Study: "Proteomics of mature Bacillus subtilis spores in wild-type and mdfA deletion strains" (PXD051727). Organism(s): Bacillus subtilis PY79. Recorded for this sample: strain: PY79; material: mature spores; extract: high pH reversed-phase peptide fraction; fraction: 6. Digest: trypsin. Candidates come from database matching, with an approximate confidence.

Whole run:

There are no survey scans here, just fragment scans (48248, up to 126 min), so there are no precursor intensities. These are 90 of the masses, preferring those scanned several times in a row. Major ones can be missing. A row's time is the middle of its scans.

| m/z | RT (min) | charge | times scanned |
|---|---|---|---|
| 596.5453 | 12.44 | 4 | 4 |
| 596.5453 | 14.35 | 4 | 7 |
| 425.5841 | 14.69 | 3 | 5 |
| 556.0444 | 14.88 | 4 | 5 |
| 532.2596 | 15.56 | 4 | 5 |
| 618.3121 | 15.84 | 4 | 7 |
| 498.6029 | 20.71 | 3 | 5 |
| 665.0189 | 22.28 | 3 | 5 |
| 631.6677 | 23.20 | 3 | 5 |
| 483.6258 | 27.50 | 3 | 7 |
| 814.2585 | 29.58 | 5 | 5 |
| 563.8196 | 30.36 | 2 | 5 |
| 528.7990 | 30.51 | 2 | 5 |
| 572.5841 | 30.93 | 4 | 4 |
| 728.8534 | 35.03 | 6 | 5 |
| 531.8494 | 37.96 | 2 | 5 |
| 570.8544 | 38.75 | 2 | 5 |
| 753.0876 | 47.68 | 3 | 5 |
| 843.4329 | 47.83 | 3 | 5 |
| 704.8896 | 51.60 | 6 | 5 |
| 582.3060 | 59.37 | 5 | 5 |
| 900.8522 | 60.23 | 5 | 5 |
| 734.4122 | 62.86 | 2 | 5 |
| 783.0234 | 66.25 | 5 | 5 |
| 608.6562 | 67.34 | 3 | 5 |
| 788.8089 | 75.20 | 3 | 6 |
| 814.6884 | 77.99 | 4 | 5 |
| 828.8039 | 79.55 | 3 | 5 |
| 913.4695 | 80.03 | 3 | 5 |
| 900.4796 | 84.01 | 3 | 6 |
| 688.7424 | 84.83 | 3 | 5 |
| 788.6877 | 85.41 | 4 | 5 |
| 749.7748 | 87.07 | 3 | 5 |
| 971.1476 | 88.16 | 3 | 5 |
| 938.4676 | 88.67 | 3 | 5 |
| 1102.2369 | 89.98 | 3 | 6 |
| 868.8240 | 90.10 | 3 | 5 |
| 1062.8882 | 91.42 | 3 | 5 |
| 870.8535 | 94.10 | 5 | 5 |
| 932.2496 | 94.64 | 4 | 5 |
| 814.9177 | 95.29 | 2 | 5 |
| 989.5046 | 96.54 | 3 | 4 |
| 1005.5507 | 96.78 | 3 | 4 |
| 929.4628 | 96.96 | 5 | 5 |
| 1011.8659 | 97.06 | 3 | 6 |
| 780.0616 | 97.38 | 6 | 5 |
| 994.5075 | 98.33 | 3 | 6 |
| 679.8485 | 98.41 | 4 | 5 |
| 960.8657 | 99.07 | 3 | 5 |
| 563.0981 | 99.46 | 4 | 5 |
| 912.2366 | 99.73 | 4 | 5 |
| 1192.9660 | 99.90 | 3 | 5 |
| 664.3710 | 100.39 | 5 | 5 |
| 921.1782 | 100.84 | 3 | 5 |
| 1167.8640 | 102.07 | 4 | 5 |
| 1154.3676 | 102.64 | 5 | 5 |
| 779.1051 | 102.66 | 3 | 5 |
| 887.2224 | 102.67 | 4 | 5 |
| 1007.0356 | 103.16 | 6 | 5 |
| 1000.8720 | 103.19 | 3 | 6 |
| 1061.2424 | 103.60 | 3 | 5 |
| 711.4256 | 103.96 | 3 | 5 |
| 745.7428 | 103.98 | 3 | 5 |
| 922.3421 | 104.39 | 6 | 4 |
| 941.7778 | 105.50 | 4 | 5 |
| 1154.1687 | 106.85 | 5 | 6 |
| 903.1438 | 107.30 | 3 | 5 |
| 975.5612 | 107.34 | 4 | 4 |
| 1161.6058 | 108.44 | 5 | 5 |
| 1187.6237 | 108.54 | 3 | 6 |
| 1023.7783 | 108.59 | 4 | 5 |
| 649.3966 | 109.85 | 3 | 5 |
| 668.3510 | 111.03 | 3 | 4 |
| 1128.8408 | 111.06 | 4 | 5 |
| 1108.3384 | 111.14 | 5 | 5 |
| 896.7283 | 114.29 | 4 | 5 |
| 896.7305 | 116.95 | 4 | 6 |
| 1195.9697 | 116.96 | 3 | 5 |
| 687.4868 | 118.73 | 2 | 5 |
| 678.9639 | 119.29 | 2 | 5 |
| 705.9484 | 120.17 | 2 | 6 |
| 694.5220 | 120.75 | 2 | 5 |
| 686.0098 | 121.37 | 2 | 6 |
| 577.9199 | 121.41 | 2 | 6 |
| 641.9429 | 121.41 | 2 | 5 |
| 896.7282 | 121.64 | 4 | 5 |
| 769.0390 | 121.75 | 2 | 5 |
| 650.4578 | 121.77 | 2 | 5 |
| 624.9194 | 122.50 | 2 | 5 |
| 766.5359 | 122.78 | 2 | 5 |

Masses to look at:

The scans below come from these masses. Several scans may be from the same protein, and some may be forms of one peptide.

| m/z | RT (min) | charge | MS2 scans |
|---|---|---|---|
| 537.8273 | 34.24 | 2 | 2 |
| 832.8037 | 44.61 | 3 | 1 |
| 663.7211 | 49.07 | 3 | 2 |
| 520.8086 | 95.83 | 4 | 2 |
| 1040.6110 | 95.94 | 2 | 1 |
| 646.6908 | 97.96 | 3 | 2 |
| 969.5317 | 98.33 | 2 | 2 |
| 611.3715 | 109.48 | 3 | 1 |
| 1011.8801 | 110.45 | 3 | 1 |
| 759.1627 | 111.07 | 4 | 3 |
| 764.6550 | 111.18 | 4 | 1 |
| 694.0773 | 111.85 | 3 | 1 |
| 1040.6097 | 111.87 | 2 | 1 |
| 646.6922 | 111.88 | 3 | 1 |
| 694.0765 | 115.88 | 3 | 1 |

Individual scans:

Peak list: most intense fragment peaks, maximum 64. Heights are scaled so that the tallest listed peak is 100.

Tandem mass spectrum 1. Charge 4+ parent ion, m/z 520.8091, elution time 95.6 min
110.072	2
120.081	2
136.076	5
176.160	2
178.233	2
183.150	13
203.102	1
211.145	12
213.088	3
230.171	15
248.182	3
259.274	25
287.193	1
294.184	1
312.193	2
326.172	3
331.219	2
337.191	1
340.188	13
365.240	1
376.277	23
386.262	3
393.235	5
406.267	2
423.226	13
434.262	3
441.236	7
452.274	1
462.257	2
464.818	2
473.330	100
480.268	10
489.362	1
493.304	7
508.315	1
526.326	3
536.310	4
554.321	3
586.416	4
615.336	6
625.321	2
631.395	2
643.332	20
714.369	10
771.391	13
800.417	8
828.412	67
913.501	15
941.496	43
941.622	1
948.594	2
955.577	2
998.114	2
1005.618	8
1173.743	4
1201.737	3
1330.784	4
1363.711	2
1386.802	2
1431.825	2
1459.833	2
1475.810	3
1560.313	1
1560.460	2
Sequence: [TMT6plex]-YSYAGGIPLETLIPK[TMT6plex]
Match probability: 0.99
Could also be: none found
Peak annotations:
mz,ion
473.330,y2
828.412,b6
941.496,b7
376.277,y1
643.332,b3
230.171,cleaved tag
913.501,a7
183.150,IP-CO internal
340.188,PLE internal
771.391,b5
211.145,IP internal
714.369,b4
480.268,b2
800.417,a6
441.236,PLET internal
615.336,a3
136.076,immonium Y
393.235,b1
586.416,y3
554.321,PLETL internal
462.257,b2-H2O
625.321,b3-H2O
1363.711,b11-H2O
365.240,a1
452.274,a2

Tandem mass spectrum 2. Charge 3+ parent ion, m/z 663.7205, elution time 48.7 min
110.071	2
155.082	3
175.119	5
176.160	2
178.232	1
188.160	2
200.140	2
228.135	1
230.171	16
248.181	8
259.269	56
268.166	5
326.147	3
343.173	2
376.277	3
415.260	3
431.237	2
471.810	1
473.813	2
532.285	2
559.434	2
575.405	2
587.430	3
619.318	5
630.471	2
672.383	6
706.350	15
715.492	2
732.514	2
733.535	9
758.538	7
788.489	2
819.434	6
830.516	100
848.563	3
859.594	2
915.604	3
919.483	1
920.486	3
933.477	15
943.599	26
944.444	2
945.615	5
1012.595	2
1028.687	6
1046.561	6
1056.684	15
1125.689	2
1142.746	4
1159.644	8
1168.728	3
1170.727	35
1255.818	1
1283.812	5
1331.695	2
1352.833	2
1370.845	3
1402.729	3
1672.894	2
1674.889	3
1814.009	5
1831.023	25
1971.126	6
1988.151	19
Sequence: [TMT6plex]-K[TMT6plex]AGDIINISSTAGQR
Match probability: 0.99
Could also be: none found
Peak annotations:
mz,ion
830.516,b4
1170.727,b7
943.599,b5
230.171,cleaved tag
933.477,y9
1056.684,b6
706.350,y7
1159.644,y11
819.434,y8
1046.561,y10
1028.687,a6
619.318,y6
175.119,y1
1283.812,b8
587.430,b1
915.604,a5
1402.729,y14
1370.845,b9
559.434,a1
431.237,y4
1352.833,b9-H2O
343.173,y3-NH3
1331.695,y13
532.285,y5
715.492,b3
630.471,a2
200.140,IN-CO internal
228.135,IN internal
1255.818,a8

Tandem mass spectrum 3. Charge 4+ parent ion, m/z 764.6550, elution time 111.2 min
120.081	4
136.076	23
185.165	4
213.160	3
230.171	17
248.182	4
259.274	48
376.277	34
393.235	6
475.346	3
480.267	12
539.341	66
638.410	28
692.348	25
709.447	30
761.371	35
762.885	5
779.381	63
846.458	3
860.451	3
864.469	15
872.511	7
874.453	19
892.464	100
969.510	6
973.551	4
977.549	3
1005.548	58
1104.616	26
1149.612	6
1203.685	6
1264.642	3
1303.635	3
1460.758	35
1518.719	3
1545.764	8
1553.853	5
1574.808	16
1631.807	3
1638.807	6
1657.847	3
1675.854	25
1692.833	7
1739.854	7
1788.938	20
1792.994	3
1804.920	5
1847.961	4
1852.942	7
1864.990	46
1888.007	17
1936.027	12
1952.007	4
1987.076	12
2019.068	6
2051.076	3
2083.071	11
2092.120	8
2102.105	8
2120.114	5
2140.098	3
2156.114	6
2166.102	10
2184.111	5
Sequence: [TMT6plex]-YSPDSIIVVLTNPVDAM[Oxidation]TYAVYK[TMT6plex] plus a sodium ion in place of a proton (+21.982 Da), site not determined
Match probability: 0.90
Could also be: none found
Peak annotations:
mz,ion
892.464,b6
539.341,y2
779.381,b5
1005.548,b7
1864.990,b15
761.371,b5-H2O
1460.758,y11-CH4SO
376.277,y1
709.447,y4
638.410,y3
1104.616,b8
692.348,b4
1675.854,y13-CH4SO
136.076,immonium Y
1788.938,y14-CH4SO
874.453,b6-H2O
230.171,cleaved tag
1888.007,y15-CH4SO
1574.808,y12-CH4SO
864.469,a6
480.267,b2
1936.027,b16
1987.076,y16-CH4SO
2083.071,b17
2166.102,b18-H2O
872.511,y5
1739.854,y13
1852.942,y14
2156.114,a18
1203.685,b9
393.235,b1
2019.068,b17-CH4SO
1638.807,y12
2184.111,b18
2120.114,b18-CH4SO
762.885,y11++
1847.961,b15-NH3
973.551,y6
1952.007,y15
185.165,IV-CO internal
2051.076,y16
213.160,IV internal
977.549,a7
1264.642,y9-CH4SO

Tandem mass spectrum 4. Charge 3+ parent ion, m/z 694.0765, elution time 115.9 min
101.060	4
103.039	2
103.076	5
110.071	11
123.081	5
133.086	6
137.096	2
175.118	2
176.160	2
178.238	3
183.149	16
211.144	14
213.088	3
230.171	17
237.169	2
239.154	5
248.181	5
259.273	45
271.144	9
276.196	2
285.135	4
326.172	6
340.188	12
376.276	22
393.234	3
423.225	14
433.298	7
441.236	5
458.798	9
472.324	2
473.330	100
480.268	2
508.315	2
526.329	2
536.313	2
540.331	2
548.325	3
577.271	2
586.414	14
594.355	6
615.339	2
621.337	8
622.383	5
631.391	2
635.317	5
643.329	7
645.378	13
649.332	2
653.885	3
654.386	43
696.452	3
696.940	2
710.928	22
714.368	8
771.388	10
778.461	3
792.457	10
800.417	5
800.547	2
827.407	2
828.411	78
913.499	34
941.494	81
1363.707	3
The same neutral mass as scan 1, in a different charge state, but 20 min later. The peaks in common include scan 1's b3, b4, b5, b6, b7, y1, y2 and y3.
Sequence: [TMT6plex]-YSYAGGIPLETLIPK[TMT6plex]
Match probability: 0.99
Could also be: none found
Peak annotations:
mz,ion
473.330,y2
941.494,b7
828.411,b6
913.499,a7
376.276,y1
230.171,cleaved tag
183.149,IP-CO internal
211.144,IP internal
586.414,y3
340.188,PLE internal
771.388,b5
714.368,b4
643.329,b3
441.236,PLET internal
800.417,a6
393.234,b1
1363.707,b11-H2O
237.169,y2++
800.547,y5
480.268,b2
615.339,a3

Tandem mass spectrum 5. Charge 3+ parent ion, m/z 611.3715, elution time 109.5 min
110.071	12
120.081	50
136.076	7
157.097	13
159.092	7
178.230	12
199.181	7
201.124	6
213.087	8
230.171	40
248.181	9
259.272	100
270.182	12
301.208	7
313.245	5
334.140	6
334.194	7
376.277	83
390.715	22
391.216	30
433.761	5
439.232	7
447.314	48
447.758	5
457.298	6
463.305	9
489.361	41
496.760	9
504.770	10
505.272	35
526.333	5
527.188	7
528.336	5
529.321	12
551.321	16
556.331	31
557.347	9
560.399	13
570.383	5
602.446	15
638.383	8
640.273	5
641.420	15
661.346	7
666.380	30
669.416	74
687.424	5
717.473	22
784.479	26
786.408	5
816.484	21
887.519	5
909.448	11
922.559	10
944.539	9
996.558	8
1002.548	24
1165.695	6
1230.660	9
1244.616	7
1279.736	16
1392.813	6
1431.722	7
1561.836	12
Sequence: [TMT6plex]-APSALFADLDLLK[TMT6plex]
Match probability: 0.99
Could also be: none found
Peak annotations:
mz,ion
376.277,y1
669.416,b5
120.081,immonium F
489.361,y2
230.171,cleaved tag
556.331,b4
1002.548,b8
717.473,y4
816.484,b6
602.446,y3
641.420,a5
1230.660,b10
301.208,b1
334.140,FAD internal
457.298,a3
528.336,a4
887.519,b7

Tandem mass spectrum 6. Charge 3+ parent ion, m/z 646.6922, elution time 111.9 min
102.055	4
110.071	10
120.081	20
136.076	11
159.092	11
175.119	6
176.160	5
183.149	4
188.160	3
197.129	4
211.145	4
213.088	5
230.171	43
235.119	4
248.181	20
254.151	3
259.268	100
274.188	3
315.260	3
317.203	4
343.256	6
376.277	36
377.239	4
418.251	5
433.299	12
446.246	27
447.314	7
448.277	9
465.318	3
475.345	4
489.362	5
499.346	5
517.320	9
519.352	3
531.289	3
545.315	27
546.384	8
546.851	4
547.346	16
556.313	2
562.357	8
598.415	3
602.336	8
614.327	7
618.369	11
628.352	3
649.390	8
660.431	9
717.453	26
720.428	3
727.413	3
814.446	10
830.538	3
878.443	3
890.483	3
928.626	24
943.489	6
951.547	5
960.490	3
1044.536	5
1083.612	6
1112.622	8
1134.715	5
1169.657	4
Sequence: [TMT6plex]-FAVLGLTESLM[Oxidation]QEVR
Match probability: 0.99
Could also be: none found
Peak annotations:
mz,ion
230.171,cleaved tag
717.453,b5
120.081,immonium F
547.346,b3
814.446,y7-CH4SO
448.277,b2
660.431,b4
614.327,y5-CH4SO
175.119,y1
943.489,y8-CH4SO
1044.536,y9-CH4SO
102.055,immonium E
377.239,b1
274.188,y2
830.538,b6
519.352,a3
878.443,y7
531.289,y4
727.413,y6-CH4SO

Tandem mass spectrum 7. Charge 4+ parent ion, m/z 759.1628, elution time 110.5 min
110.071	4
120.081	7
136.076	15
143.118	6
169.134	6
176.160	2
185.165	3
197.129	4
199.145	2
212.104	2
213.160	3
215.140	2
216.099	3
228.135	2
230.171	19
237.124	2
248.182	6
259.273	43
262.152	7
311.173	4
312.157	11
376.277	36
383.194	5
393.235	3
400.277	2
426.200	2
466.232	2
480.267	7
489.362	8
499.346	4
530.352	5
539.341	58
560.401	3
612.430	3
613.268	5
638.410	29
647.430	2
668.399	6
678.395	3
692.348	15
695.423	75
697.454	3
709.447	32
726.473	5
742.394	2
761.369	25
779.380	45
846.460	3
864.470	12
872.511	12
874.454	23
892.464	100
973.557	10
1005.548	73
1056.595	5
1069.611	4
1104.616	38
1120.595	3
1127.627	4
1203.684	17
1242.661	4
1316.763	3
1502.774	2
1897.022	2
Relative to scan 3, the neutral mass is about 21.97 Da lighter. Recurring here: that scan's b8, b9, y1, y2, y3, y4, y5 and y6.
Sequence: [TMT6plex]-YSPDSIIVVLTNPVDAM[Oxidation]TYAVYK[TMT6plex]
Match probability: 0.99
Could also be: none found
Peak annotations:
mz,ion
892.464,b6
1005.548,b7
539.341,y2
779.380,b5
1104.616,b8
376.277,y1
709.447,y4
638.410,y3
761.369,b5-H2O
874.454,b6-H2O
230.171,cleaved tag
1203.684,b9
692.348,b4
136.076,immonium Y
864.470,a6
872.511,y5
312.157,PVD internal
973.557,y6
480.267,b2
169.134,PV-CO internal
1056.595,y7-CH4SO
383.194,PVDA internal
197.129,PV internal
1127.627,y8-CH4SO
311.173,NPV internal
1242.661,y9-CH4SO
185.165,IV-CO internal
213.160,IV internal
1120.595,y7
216.099,TN internal
393.235,b1
1316.763,b10
1502.774,y11
212.104,NP internal
1897.022,b16-NH3
426.200,NPVD internal
199.145,VV internal
215.140,LT internal

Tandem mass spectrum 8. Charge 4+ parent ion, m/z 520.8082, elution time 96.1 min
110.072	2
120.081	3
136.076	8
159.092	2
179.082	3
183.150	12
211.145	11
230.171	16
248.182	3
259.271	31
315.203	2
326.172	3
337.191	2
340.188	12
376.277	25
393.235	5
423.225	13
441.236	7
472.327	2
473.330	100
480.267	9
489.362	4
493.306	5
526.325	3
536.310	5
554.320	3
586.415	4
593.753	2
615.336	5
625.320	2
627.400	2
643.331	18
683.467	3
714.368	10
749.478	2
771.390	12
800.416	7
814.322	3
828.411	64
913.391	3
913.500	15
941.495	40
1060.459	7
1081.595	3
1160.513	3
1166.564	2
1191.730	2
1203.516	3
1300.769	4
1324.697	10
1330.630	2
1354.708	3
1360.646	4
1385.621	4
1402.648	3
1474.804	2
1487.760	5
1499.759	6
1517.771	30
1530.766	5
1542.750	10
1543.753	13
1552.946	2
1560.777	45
The same precursor as scan 1. The peaks in common include scan 1's b3, b4, b5, b6, b7, y1, y2 and y3.
Sequence: [TMT6plex]-YSYAGGIPLETLIPK[TMT6plex]
Match probability: 0.99
Could also be: none found
Peak annotations:
mz,ion
473.330,y2
828.411,b6
941.495,b7
376.277,y1
643.331,b3
230.171,cleaved tag
913.500,a7
183.150,IP-CO internal
340.188,PLE internal
771.390,b5
211.145,IP internal
714.368,b4
480.267,b2
136.076,immonium Y
441.236,PLET internal
800.416,a6
393.235,b1
615.336,a3
586.415,y3
554.320,PLETL internal
625.320,b3-H2O

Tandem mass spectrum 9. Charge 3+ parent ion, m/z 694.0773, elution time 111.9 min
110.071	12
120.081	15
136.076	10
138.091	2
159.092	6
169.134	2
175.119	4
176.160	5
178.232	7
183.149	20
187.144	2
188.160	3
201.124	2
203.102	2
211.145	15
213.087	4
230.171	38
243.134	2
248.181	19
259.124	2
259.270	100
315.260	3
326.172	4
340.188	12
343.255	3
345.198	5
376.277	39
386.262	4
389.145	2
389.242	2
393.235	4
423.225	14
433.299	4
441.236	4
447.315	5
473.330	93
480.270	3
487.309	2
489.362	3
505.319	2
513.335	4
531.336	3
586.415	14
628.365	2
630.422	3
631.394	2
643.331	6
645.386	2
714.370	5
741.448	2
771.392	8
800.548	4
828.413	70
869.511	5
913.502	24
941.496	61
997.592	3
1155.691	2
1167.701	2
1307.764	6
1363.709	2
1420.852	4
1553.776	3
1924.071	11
Same precursor as scan 4, but 4 min earlier. Shared peaks include scan 4's b4, b5, b6, b7, y1, y2, y3 and y5.
Sequence: [TMT6plex]-YSYAGGIPLETLIPK[TMT6plex]
Match probability: 0.99
Could also be: none found
Peak annotations:
mz,ion
473.330,y2
828.413,b6
941.496,b7
376.277,y1
230.171,cleaved tag
913.502,a7
183.149,IP-CO internal
211.145,IP internal
586.415,y3
340.188,PLE internal
136.076,immonium Y
771.392,b5
643.331,b3
714.370,b4
393.235,b1
441.236,PLET internal
800.548,y5
480.270,b2
243.134,LE internal
1363.709,b11-H2O

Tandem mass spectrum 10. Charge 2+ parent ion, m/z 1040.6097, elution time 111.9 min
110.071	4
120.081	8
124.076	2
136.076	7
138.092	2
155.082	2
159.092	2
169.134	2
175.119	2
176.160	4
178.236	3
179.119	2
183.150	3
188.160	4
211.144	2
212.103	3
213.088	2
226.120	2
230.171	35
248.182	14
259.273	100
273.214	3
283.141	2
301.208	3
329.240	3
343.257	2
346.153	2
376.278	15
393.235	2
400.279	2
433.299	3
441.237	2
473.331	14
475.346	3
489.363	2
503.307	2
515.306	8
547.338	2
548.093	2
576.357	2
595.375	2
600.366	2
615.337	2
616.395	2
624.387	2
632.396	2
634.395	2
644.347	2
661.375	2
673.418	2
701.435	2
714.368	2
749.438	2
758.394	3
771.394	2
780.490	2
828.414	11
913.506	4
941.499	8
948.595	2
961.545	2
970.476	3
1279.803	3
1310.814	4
The same neutral mass as scan 8, at another charge, but 16 min later. Shared peaks include that scan's b1, b4, b5, b6, b7, y1 and y2.
Sequence: [TMT6plex]-YSYAGGIPLETLIPK[TMT6plex]
Match probability: 0.99
Could also be: none found
Peak annotations:
mz,ion
230.171,cleaved tag
376.278,y1
473.331,y2
828.414,b6
941.499,b7
136.076,immonium Y
913.506,a7
771.394,b5
714.368,b4
393.235,b1
615.337,a3

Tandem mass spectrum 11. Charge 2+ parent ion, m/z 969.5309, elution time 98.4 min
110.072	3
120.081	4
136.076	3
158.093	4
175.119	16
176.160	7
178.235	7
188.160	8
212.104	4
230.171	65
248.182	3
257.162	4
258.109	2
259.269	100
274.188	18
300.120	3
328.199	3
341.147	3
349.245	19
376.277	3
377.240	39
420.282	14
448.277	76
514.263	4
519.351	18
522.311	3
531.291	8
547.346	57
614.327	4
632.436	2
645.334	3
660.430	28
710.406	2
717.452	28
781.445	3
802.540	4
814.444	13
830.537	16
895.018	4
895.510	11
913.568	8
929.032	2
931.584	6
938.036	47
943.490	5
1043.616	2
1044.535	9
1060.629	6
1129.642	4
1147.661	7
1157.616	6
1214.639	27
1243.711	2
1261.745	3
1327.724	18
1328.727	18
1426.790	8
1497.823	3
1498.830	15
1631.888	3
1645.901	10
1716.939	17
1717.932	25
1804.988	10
Same neutral mass as scan 6, in a different charge state, but 13 min earlier. The peaks in common include scan 6's b2, b3, b4, b5, b6, y1, y2 and y4.
Sequence: [TMT6plex]-FAVLGLTESLM[Oxidation]QEVR
Match probability: 0.99
Could also be: none found
Peak annotations:
mz,ion
448.277,b2
230.171,cleaved tag
547.346,b3
377.240,b1
717.452,b5
660.430,b4
1214.639,y11-CH4SO
349.245,a1
274.188,y2
519.351,a3
1328.727,y12-CH4SO isotope
1327.724,y12-CH4SO
830.537,b6
175.119,y1
420.282,a2
814.444,y7-CH4SO
1044.535,y9-CH4SO
913.568,b7-H2O
531.291,y4
1426.790,y13-CH4SO
1147.661,b9
931.584,b7
1157.616,y10-CH4SO
1060.629,b8
943.490,y8-CH4SO
120.081,immonium F
802.540,a6
614.327,y5-CH4SO
257.162,y2-NH3
158.093,y1-NH3
514.263,y4-NH3
1129.642,b9-H2O
1497.823,y14-CH4SO
258.109,QE internal
632.436,a4

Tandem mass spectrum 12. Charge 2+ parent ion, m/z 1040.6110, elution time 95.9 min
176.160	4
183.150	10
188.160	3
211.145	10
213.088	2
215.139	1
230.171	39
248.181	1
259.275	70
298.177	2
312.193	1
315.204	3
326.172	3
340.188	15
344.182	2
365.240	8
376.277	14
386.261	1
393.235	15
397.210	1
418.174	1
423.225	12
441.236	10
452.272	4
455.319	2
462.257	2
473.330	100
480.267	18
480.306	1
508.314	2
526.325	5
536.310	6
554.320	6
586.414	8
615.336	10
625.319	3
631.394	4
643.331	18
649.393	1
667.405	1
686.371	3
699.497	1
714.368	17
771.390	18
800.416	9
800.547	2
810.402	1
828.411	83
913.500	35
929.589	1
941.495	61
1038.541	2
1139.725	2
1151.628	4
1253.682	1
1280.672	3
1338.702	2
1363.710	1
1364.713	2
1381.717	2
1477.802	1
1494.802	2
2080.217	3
The same neutral mass as scan 1, in a different charge state and at about the same time. The peaks in common include scan 1's b3, b4, b5, b6, b7, y1, y2 and y3.
Sequence: [TMT6plex]-YSYAGGIPLETLIPK[TMT6plex]
Match probability: 0.99
Could also be: none found
Peak annotations:
mz,ion
473.330,y2
828.411,b6
941.495,b7
230.171,cleaved tag
913.500,a7
643.331,b3
480.267,b2
771.390,b5
714.368,b4
393.235,b1
340.188,PLE internal
376.277,y1
211.145,IP internal
615.336,a3
441.236,PLET internal
183.150,IP-CO internal
800.416,a6
586.414,y3
365.240,a1
554.320,PLETL internal
452.272,a2
1151.628,b9
1280.672,b10
625.319,b3-H2O
2080.217,prec
686.371,a4
326.172,LET-H2O internal
1381.717,b11
462.257,b2-H2O
1364.713,b11-H2O isotope
344.182,LET internal
800.547,y5
1038.541,b8
1494.802,b12
1139.725,y8
455.319,y2-H2O
1363.710,b11-H2O
667.405,PLETLI internal
810.402,b6-H2O
699.497,y4
215.139,TL internal
929.589,y6

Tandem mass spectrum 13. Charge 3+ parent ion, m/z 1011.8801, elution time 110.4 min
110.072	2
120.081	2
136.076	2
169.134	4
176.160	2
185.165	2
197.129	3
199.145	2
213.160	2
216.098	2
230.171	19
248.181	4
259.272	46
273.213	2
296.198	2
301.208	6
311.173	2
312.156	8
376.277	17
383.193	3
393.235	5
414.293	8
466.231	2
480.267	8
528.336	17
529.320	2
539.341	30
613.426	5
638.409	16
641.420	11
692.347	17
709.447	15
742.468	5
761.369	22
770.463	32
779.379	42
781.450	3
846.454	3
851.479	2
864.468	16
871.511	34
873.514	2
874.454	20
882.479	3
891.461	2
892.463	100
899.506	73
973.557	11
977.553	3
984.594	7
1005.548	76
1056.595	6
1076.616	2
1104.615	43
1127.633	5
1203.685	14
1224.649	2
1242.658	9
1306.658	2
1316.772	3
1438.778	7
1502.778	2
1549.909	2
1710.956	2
The same neutral mass as scan 7, in a different charge state and at about the same time. Shared peaks include that scan's b9, b10, y1, y2, y3, y4, y6 and y11.
Sequence: [TMT6plex]-YSPDSIIVVLTNPVDAM[Oxidation]TYAVYK[TMT6plex]
Match probability: 0.99
Could also be: none found
Peak annotations:
mz,ion
892.463,b6
1005.548,b7
1104.615,b8
779.379,b5
539.341,y2
761.369,b5-H2O
874.454,b6-H2O
230.171,cleaved tag
376.277,y1
692.347,b4
864.468,a6
638.409,y3
709.447,y4
1203.685,b9
973.557,y6
1242.658,y9-CH4SO
312.156,PVD internal
480.267,b2
1438.778,y11-CH4SO
1056.595,y7-CH4SO
1127.633,y8-CH4SO
393.235,b1
169.134,PV-CO internal
383.193,PVDA internal
977.553,a7
197.129,PV internal
1316.772,b10
136.076,immonium Y
1076.616,a8
213.160,IV internal
199.145,VV internal
1710.956,b14-NH3
1502.778,y11
185.165,IV-CO internal
311.173,NPV internal
1306.658,y9
216.098,TN internal

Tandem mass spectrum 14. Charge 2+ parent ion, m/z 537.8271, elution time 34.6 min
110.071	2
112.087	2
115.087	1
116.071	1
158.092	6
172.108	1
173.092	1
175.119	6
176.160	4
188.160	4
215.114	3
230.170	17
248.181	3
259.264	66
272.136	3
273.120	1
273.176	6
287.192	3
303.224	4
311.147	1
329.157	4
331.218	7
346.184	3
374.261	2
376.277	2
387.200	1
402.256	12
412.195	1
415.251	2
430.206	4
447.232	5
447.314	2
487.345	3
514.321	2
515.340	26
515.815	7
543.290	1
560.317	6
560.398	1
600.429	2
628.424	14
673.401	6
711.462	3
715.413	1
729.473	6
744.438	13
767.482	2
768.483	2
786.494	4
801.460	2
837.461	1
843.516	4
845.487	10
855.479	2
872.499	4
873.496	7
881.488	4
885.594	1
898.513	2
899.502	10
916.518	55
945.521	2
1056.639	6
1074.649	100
Sequence: [TMT6plex]-TALITGGGR
Match probability: 0.99
Could also be: none found
Peak annotations:
mz,ion
1074.649,prec
515.340,b3
230.170,cleaved tag
628.424,b4
744.438,y8
402.256,b2
331.218,b1
673.401,y7
175.119,y1
729.473,b5
560.317,y6
158.092,y1-NH3
447.232,y5
329.157,y4-NH3
843.516,b7
303.224,a1
430.206,y5-NH3
786.494,b6
487.345,a3
272.136,y3-NH3
711.462,b5-H2O
215.114,y2-NH3
346.184,y4
374.261,a2
600.429,a4
768.483,b6-H2O
112.087,immonium R-NH3
543.290,y6-NH3
273.120,TGGG internal

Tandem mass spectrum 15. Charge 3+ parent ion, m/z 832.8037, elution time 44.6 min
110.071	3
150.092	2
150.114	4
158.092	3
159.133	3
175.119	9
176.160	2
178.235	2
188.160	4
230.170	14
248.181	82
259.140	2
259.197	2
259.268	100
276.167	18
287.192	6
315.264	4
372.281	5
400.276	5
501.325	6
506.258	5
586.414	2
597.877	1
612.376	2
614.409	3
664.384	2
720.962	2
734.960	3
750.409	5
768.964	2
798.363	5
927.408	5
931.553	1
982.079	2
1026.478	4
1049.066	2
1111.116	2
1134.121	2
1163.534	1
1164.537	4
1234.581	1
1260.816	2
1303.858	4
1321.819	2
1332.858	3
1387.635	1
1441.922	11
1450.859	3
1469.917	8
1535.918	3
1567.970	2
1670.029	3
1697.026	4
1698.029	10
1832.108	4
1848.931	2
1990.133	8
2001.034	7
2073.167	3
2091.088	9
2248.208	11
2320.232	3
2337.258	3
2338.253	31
Sequence: no reliable match

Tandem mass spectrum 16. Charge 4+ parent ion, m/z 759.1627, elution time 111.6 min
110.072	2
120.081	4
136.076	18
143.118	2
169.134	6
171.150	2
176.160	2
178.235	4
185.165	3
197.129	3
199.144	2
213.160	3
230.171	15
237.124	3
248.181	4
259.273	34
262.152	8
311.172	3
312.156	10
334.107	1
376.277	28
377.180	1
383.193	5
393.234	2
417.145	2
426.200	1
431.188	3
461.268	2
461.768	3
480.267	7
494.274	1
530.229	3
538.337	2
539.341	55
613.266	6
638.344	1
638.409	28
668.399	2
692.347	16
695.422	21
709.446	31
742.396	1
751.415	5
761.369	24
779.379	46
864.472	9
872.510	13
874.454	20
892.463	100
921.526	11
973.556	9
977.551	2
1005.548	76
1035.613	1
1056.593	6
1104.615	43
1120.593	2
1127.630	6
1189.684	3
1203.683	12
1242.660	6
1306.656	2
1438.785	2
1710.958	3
Same precursor as scan 7. The peaks in common include scan 7's b9, y1, y2, y3, y4, y5, y6 and y7.
Sequence: [TMT6plex]-YSPDSIIVVLTNPVDAM[Oxidation]TYAVYK[TMT6plex]
Match probability: 0.99
Could also be: none found
Peak annotations:
mz,ion
892.463,b6
1005.548,b7
539.341,y2
779.379,b5
1104.615,b8
709.446,y4
376.277,y1
638.409,y3
761.369,b5-H2O
874.454,b6-H2O
136.076,immonium Y
692.347,b4
230.171,cleaved tag
872.510,y5
1203.683,b9
312.156,PVD internal
973.556,y6
864.472,a6
480.267,b2
1242.660,y9-CH4SO
169.134,PV-CO internal
1127.630,y8-CH4SO
1056.593,y7-CH4SO
383.193,PVDA internal
213.160,IV internal
1710.958,b14-NH3
197.129,PV internal
311.172,NPV internal
185.165,IV-CO internal
530.229,PVDAM[Oxidation] internal
1120.593,y7
393.234,b1
1438.785,y11-CH4SO
199.144,VV internal
977.551,a7
171.150,VV-CO internal
1306.656,y9
334.107,DAM[Oxidation] internal
426.200,NPVD internal

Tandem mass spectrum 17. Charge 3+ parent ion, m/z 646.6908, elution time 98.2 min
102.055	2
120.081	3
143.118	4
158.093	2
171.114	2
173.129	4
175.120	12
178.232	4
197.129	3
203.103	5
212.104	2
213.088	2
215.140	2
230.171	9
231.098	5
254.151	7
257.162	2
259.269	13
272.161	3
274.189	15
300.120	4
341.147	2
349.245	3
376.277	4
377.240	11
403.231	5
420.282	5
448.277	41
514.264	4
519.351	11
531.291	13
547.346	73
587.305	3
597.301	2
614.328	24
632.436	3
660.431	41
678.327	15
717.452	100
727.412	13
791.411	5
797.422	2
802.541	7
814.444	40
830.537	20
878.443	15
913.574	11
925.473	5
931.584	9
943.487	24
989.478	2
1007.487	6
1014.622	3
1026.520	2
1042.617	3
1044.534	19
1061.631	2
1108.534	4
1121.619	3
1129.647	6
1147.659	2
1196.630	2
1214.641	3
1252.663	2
Same neutral mass as scan 11, in a different charge state and at about the same time. Recurring here: scan 11's b4, b5, b6, b7, b9, y1, y2 and y4.
Sequence: [TMT6plex]-FAVLGLTESLM[Oxidation]QEVR
Match probability: 0.99
Could also be: none found
Peak annotations:
mz,ion
717.452,b5
547.346,b3
660.431,b4
448.277,b2
814.444,y7-CH4SO
614.328,y5-CH4SO
943.487,y8-CH4SO
830.537,b6
1044.534,y9-CH4SO
678.327,y5
274.189,y2
878.443,y7
727.412,y6-CH4SO
531.291,y4
175.120,y1
377.240,b1
519.351,a3
913.574,b7-H2O
230.171,cleaved tag
931.584,b7
254.151,GLT-H2O internal
802.541,a6
1007.487,y8
1129.647,b9-H2O
791.411,y6
403.231,y3
420.282,a2
231.098,TE internal
203.103,TE-CO internal
143.118,AV-CO internal
1108.534,y9
514.264,y4-NH3
1042.617,b8-H2O
197.129,LT-H2O internal
1214.641,y11-CH4SO
632.436,a4
120.081,immonium F
349.245,a1
272.161,GLT internal
102.055,immonium E
989.478,y8-H2O
1147.659,b9
158.093,y1-NH3
215.140,LT internal
257.162,y2-NH3
213.088,TE-H2O internal
171.114,AV internal

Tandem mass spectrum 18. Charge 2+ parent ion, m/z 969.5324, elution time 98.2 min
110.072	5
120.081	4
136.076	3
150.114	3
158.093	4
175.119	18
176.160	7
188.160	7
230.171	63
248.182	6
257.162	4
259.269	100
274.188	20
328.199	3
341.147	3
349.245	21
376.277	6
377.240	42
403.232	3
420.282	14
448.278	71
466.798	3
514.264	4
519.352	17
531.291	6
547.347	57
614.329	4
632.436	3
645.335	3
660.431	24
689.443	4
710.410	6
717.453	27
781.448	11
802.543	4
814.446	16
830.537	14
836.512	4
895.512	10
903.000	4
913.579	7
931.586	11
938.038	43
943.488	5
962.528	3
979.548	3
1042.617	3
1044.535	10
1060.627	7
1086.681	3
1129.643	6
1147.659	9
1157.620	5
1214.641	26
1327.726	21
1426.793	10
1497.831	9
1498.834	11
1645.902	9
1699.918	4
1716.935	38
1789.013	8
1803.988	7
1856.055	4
The same neutral mass as scan 17, at another charge and at about the same time. The peaks in common include that scan's b5, b6, b7, b9, y1, y2, y3 and y4.
Sequence: [TMT6plex]-FAVLGLTESLM[Oxidation]QEVR
Match probability: 0.99
Could also be: none found
Peak annotations:
mz,ion
448.278,b2
230.171,cleaved tag
547.347,b3
377.240,b1
717.453,b5
1214.641,y11-CH4SO
660.431,b4
349.245,a1
1327.726,y12-CH4SO
274.188,y2
175.119,y1
519.352,a3
814.446,y7-CH4SO
420.282,a2
830.537,b6
1498.834,y14-CH4SO isotope
931.586,b7
1426.793,y13-CH4SO
1044.535,y9-CH4SO
1147.659,b9
1497.831,y14-CH4SO
913.579,b7-H2O
1060.627,b8
531.291,y4
1129.643,b9-H2O
943.488,y8-CH4SO
1157.620,y10-CH4SO
514.264,y4-NH3
257.162,y2-NH3
802.543,a6
158.093,y1-NH3
120.081,immonium F
614.329,y5-CH4SO
403.232,y3
632.436,a4
1042.617,b8-H2O

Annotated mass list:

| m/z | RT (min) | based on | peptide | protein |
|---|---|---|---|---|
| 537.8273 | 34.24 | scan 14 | [TMT6plex]-TALITGGGR | yoxD |
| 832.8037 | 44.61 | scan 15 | unassigned | - |
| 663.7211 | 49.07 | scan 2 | [TMT6plex]-K[TMT6plex]AGDIINISSTAGQR | yoxD |
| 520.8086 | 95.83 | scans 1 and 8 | [TMT6plex]-YSYAGGIPLETLIPK[TMT6plex] | mdh |
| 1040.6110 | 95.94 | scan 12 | [TMT6plex]-YSYAGGIPLETLIPK[TMT6plex] | mdh |
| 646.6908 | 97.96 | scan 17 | [TMT6plex]-FAVLGLTESLM[Oxidation]QEVR | yoxD |
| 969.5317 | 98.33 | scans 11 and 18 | [TMT6plex]-FAVLGLTESLM[Oxidation]QEVR | yoxD |
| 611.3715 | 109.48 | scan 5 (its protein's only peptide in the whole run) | [TMT6plex]-APSALFADLDLLK[TMT6plex] | egsA (rests on one peptide) |
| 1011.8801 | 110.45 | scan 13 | [TMT6plex]-YSPDSIIVVLTNPVDAM[Oxidation]TYAVYK[TMT6plex] | mdh |
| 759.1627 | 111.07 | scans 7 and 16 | [TMT6plex]-YSPDSIIVVLTNPVDAM[Oxidation]TYAVYK[TMT6plex] | mdh |
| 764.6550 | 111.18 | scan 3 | [TMT6plex]-YSPDSIIVVLTNPVDAM[Oxidation]TYAVYK[TMT6plex] with a sodium ion in place of a proton (+21.982 Da) (unlocalised) | mdh |
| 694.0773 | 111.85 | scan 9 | [TMT6plex]-YSYAGGIPLETLIPK[TMT6plex] | mdh |
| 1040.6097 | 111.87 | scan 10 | [TMT6plex]-YSYAGGIPLETLIPK[TMT6plex] | mdh |
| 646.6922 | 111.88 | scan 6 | [TMT6plex]-FAVLGLTESLM[Oxidation]QEVR | yoxD |
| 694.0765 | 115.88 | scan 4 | [TMT6plex]-YSYAGGIPLETLIPK[TMT6plex] | mdh |

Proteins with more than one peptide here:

- Scans 1, 3, 4, 7, 8, 9, 10, 12, 13 and 16: 2 peptides of Malate dehydrogenase (mdh, P49814). These scans cover residues 114-136 and 190-204 of its 312 residues.
- Scans 2, 6, 11, 14, 17 and 18: 3 peptides of Uncharacterized oxidoreductase YoxD (yoxD, P14802). These scans cover residues 8-16, 133-147 and 160-174 of its 238 residues.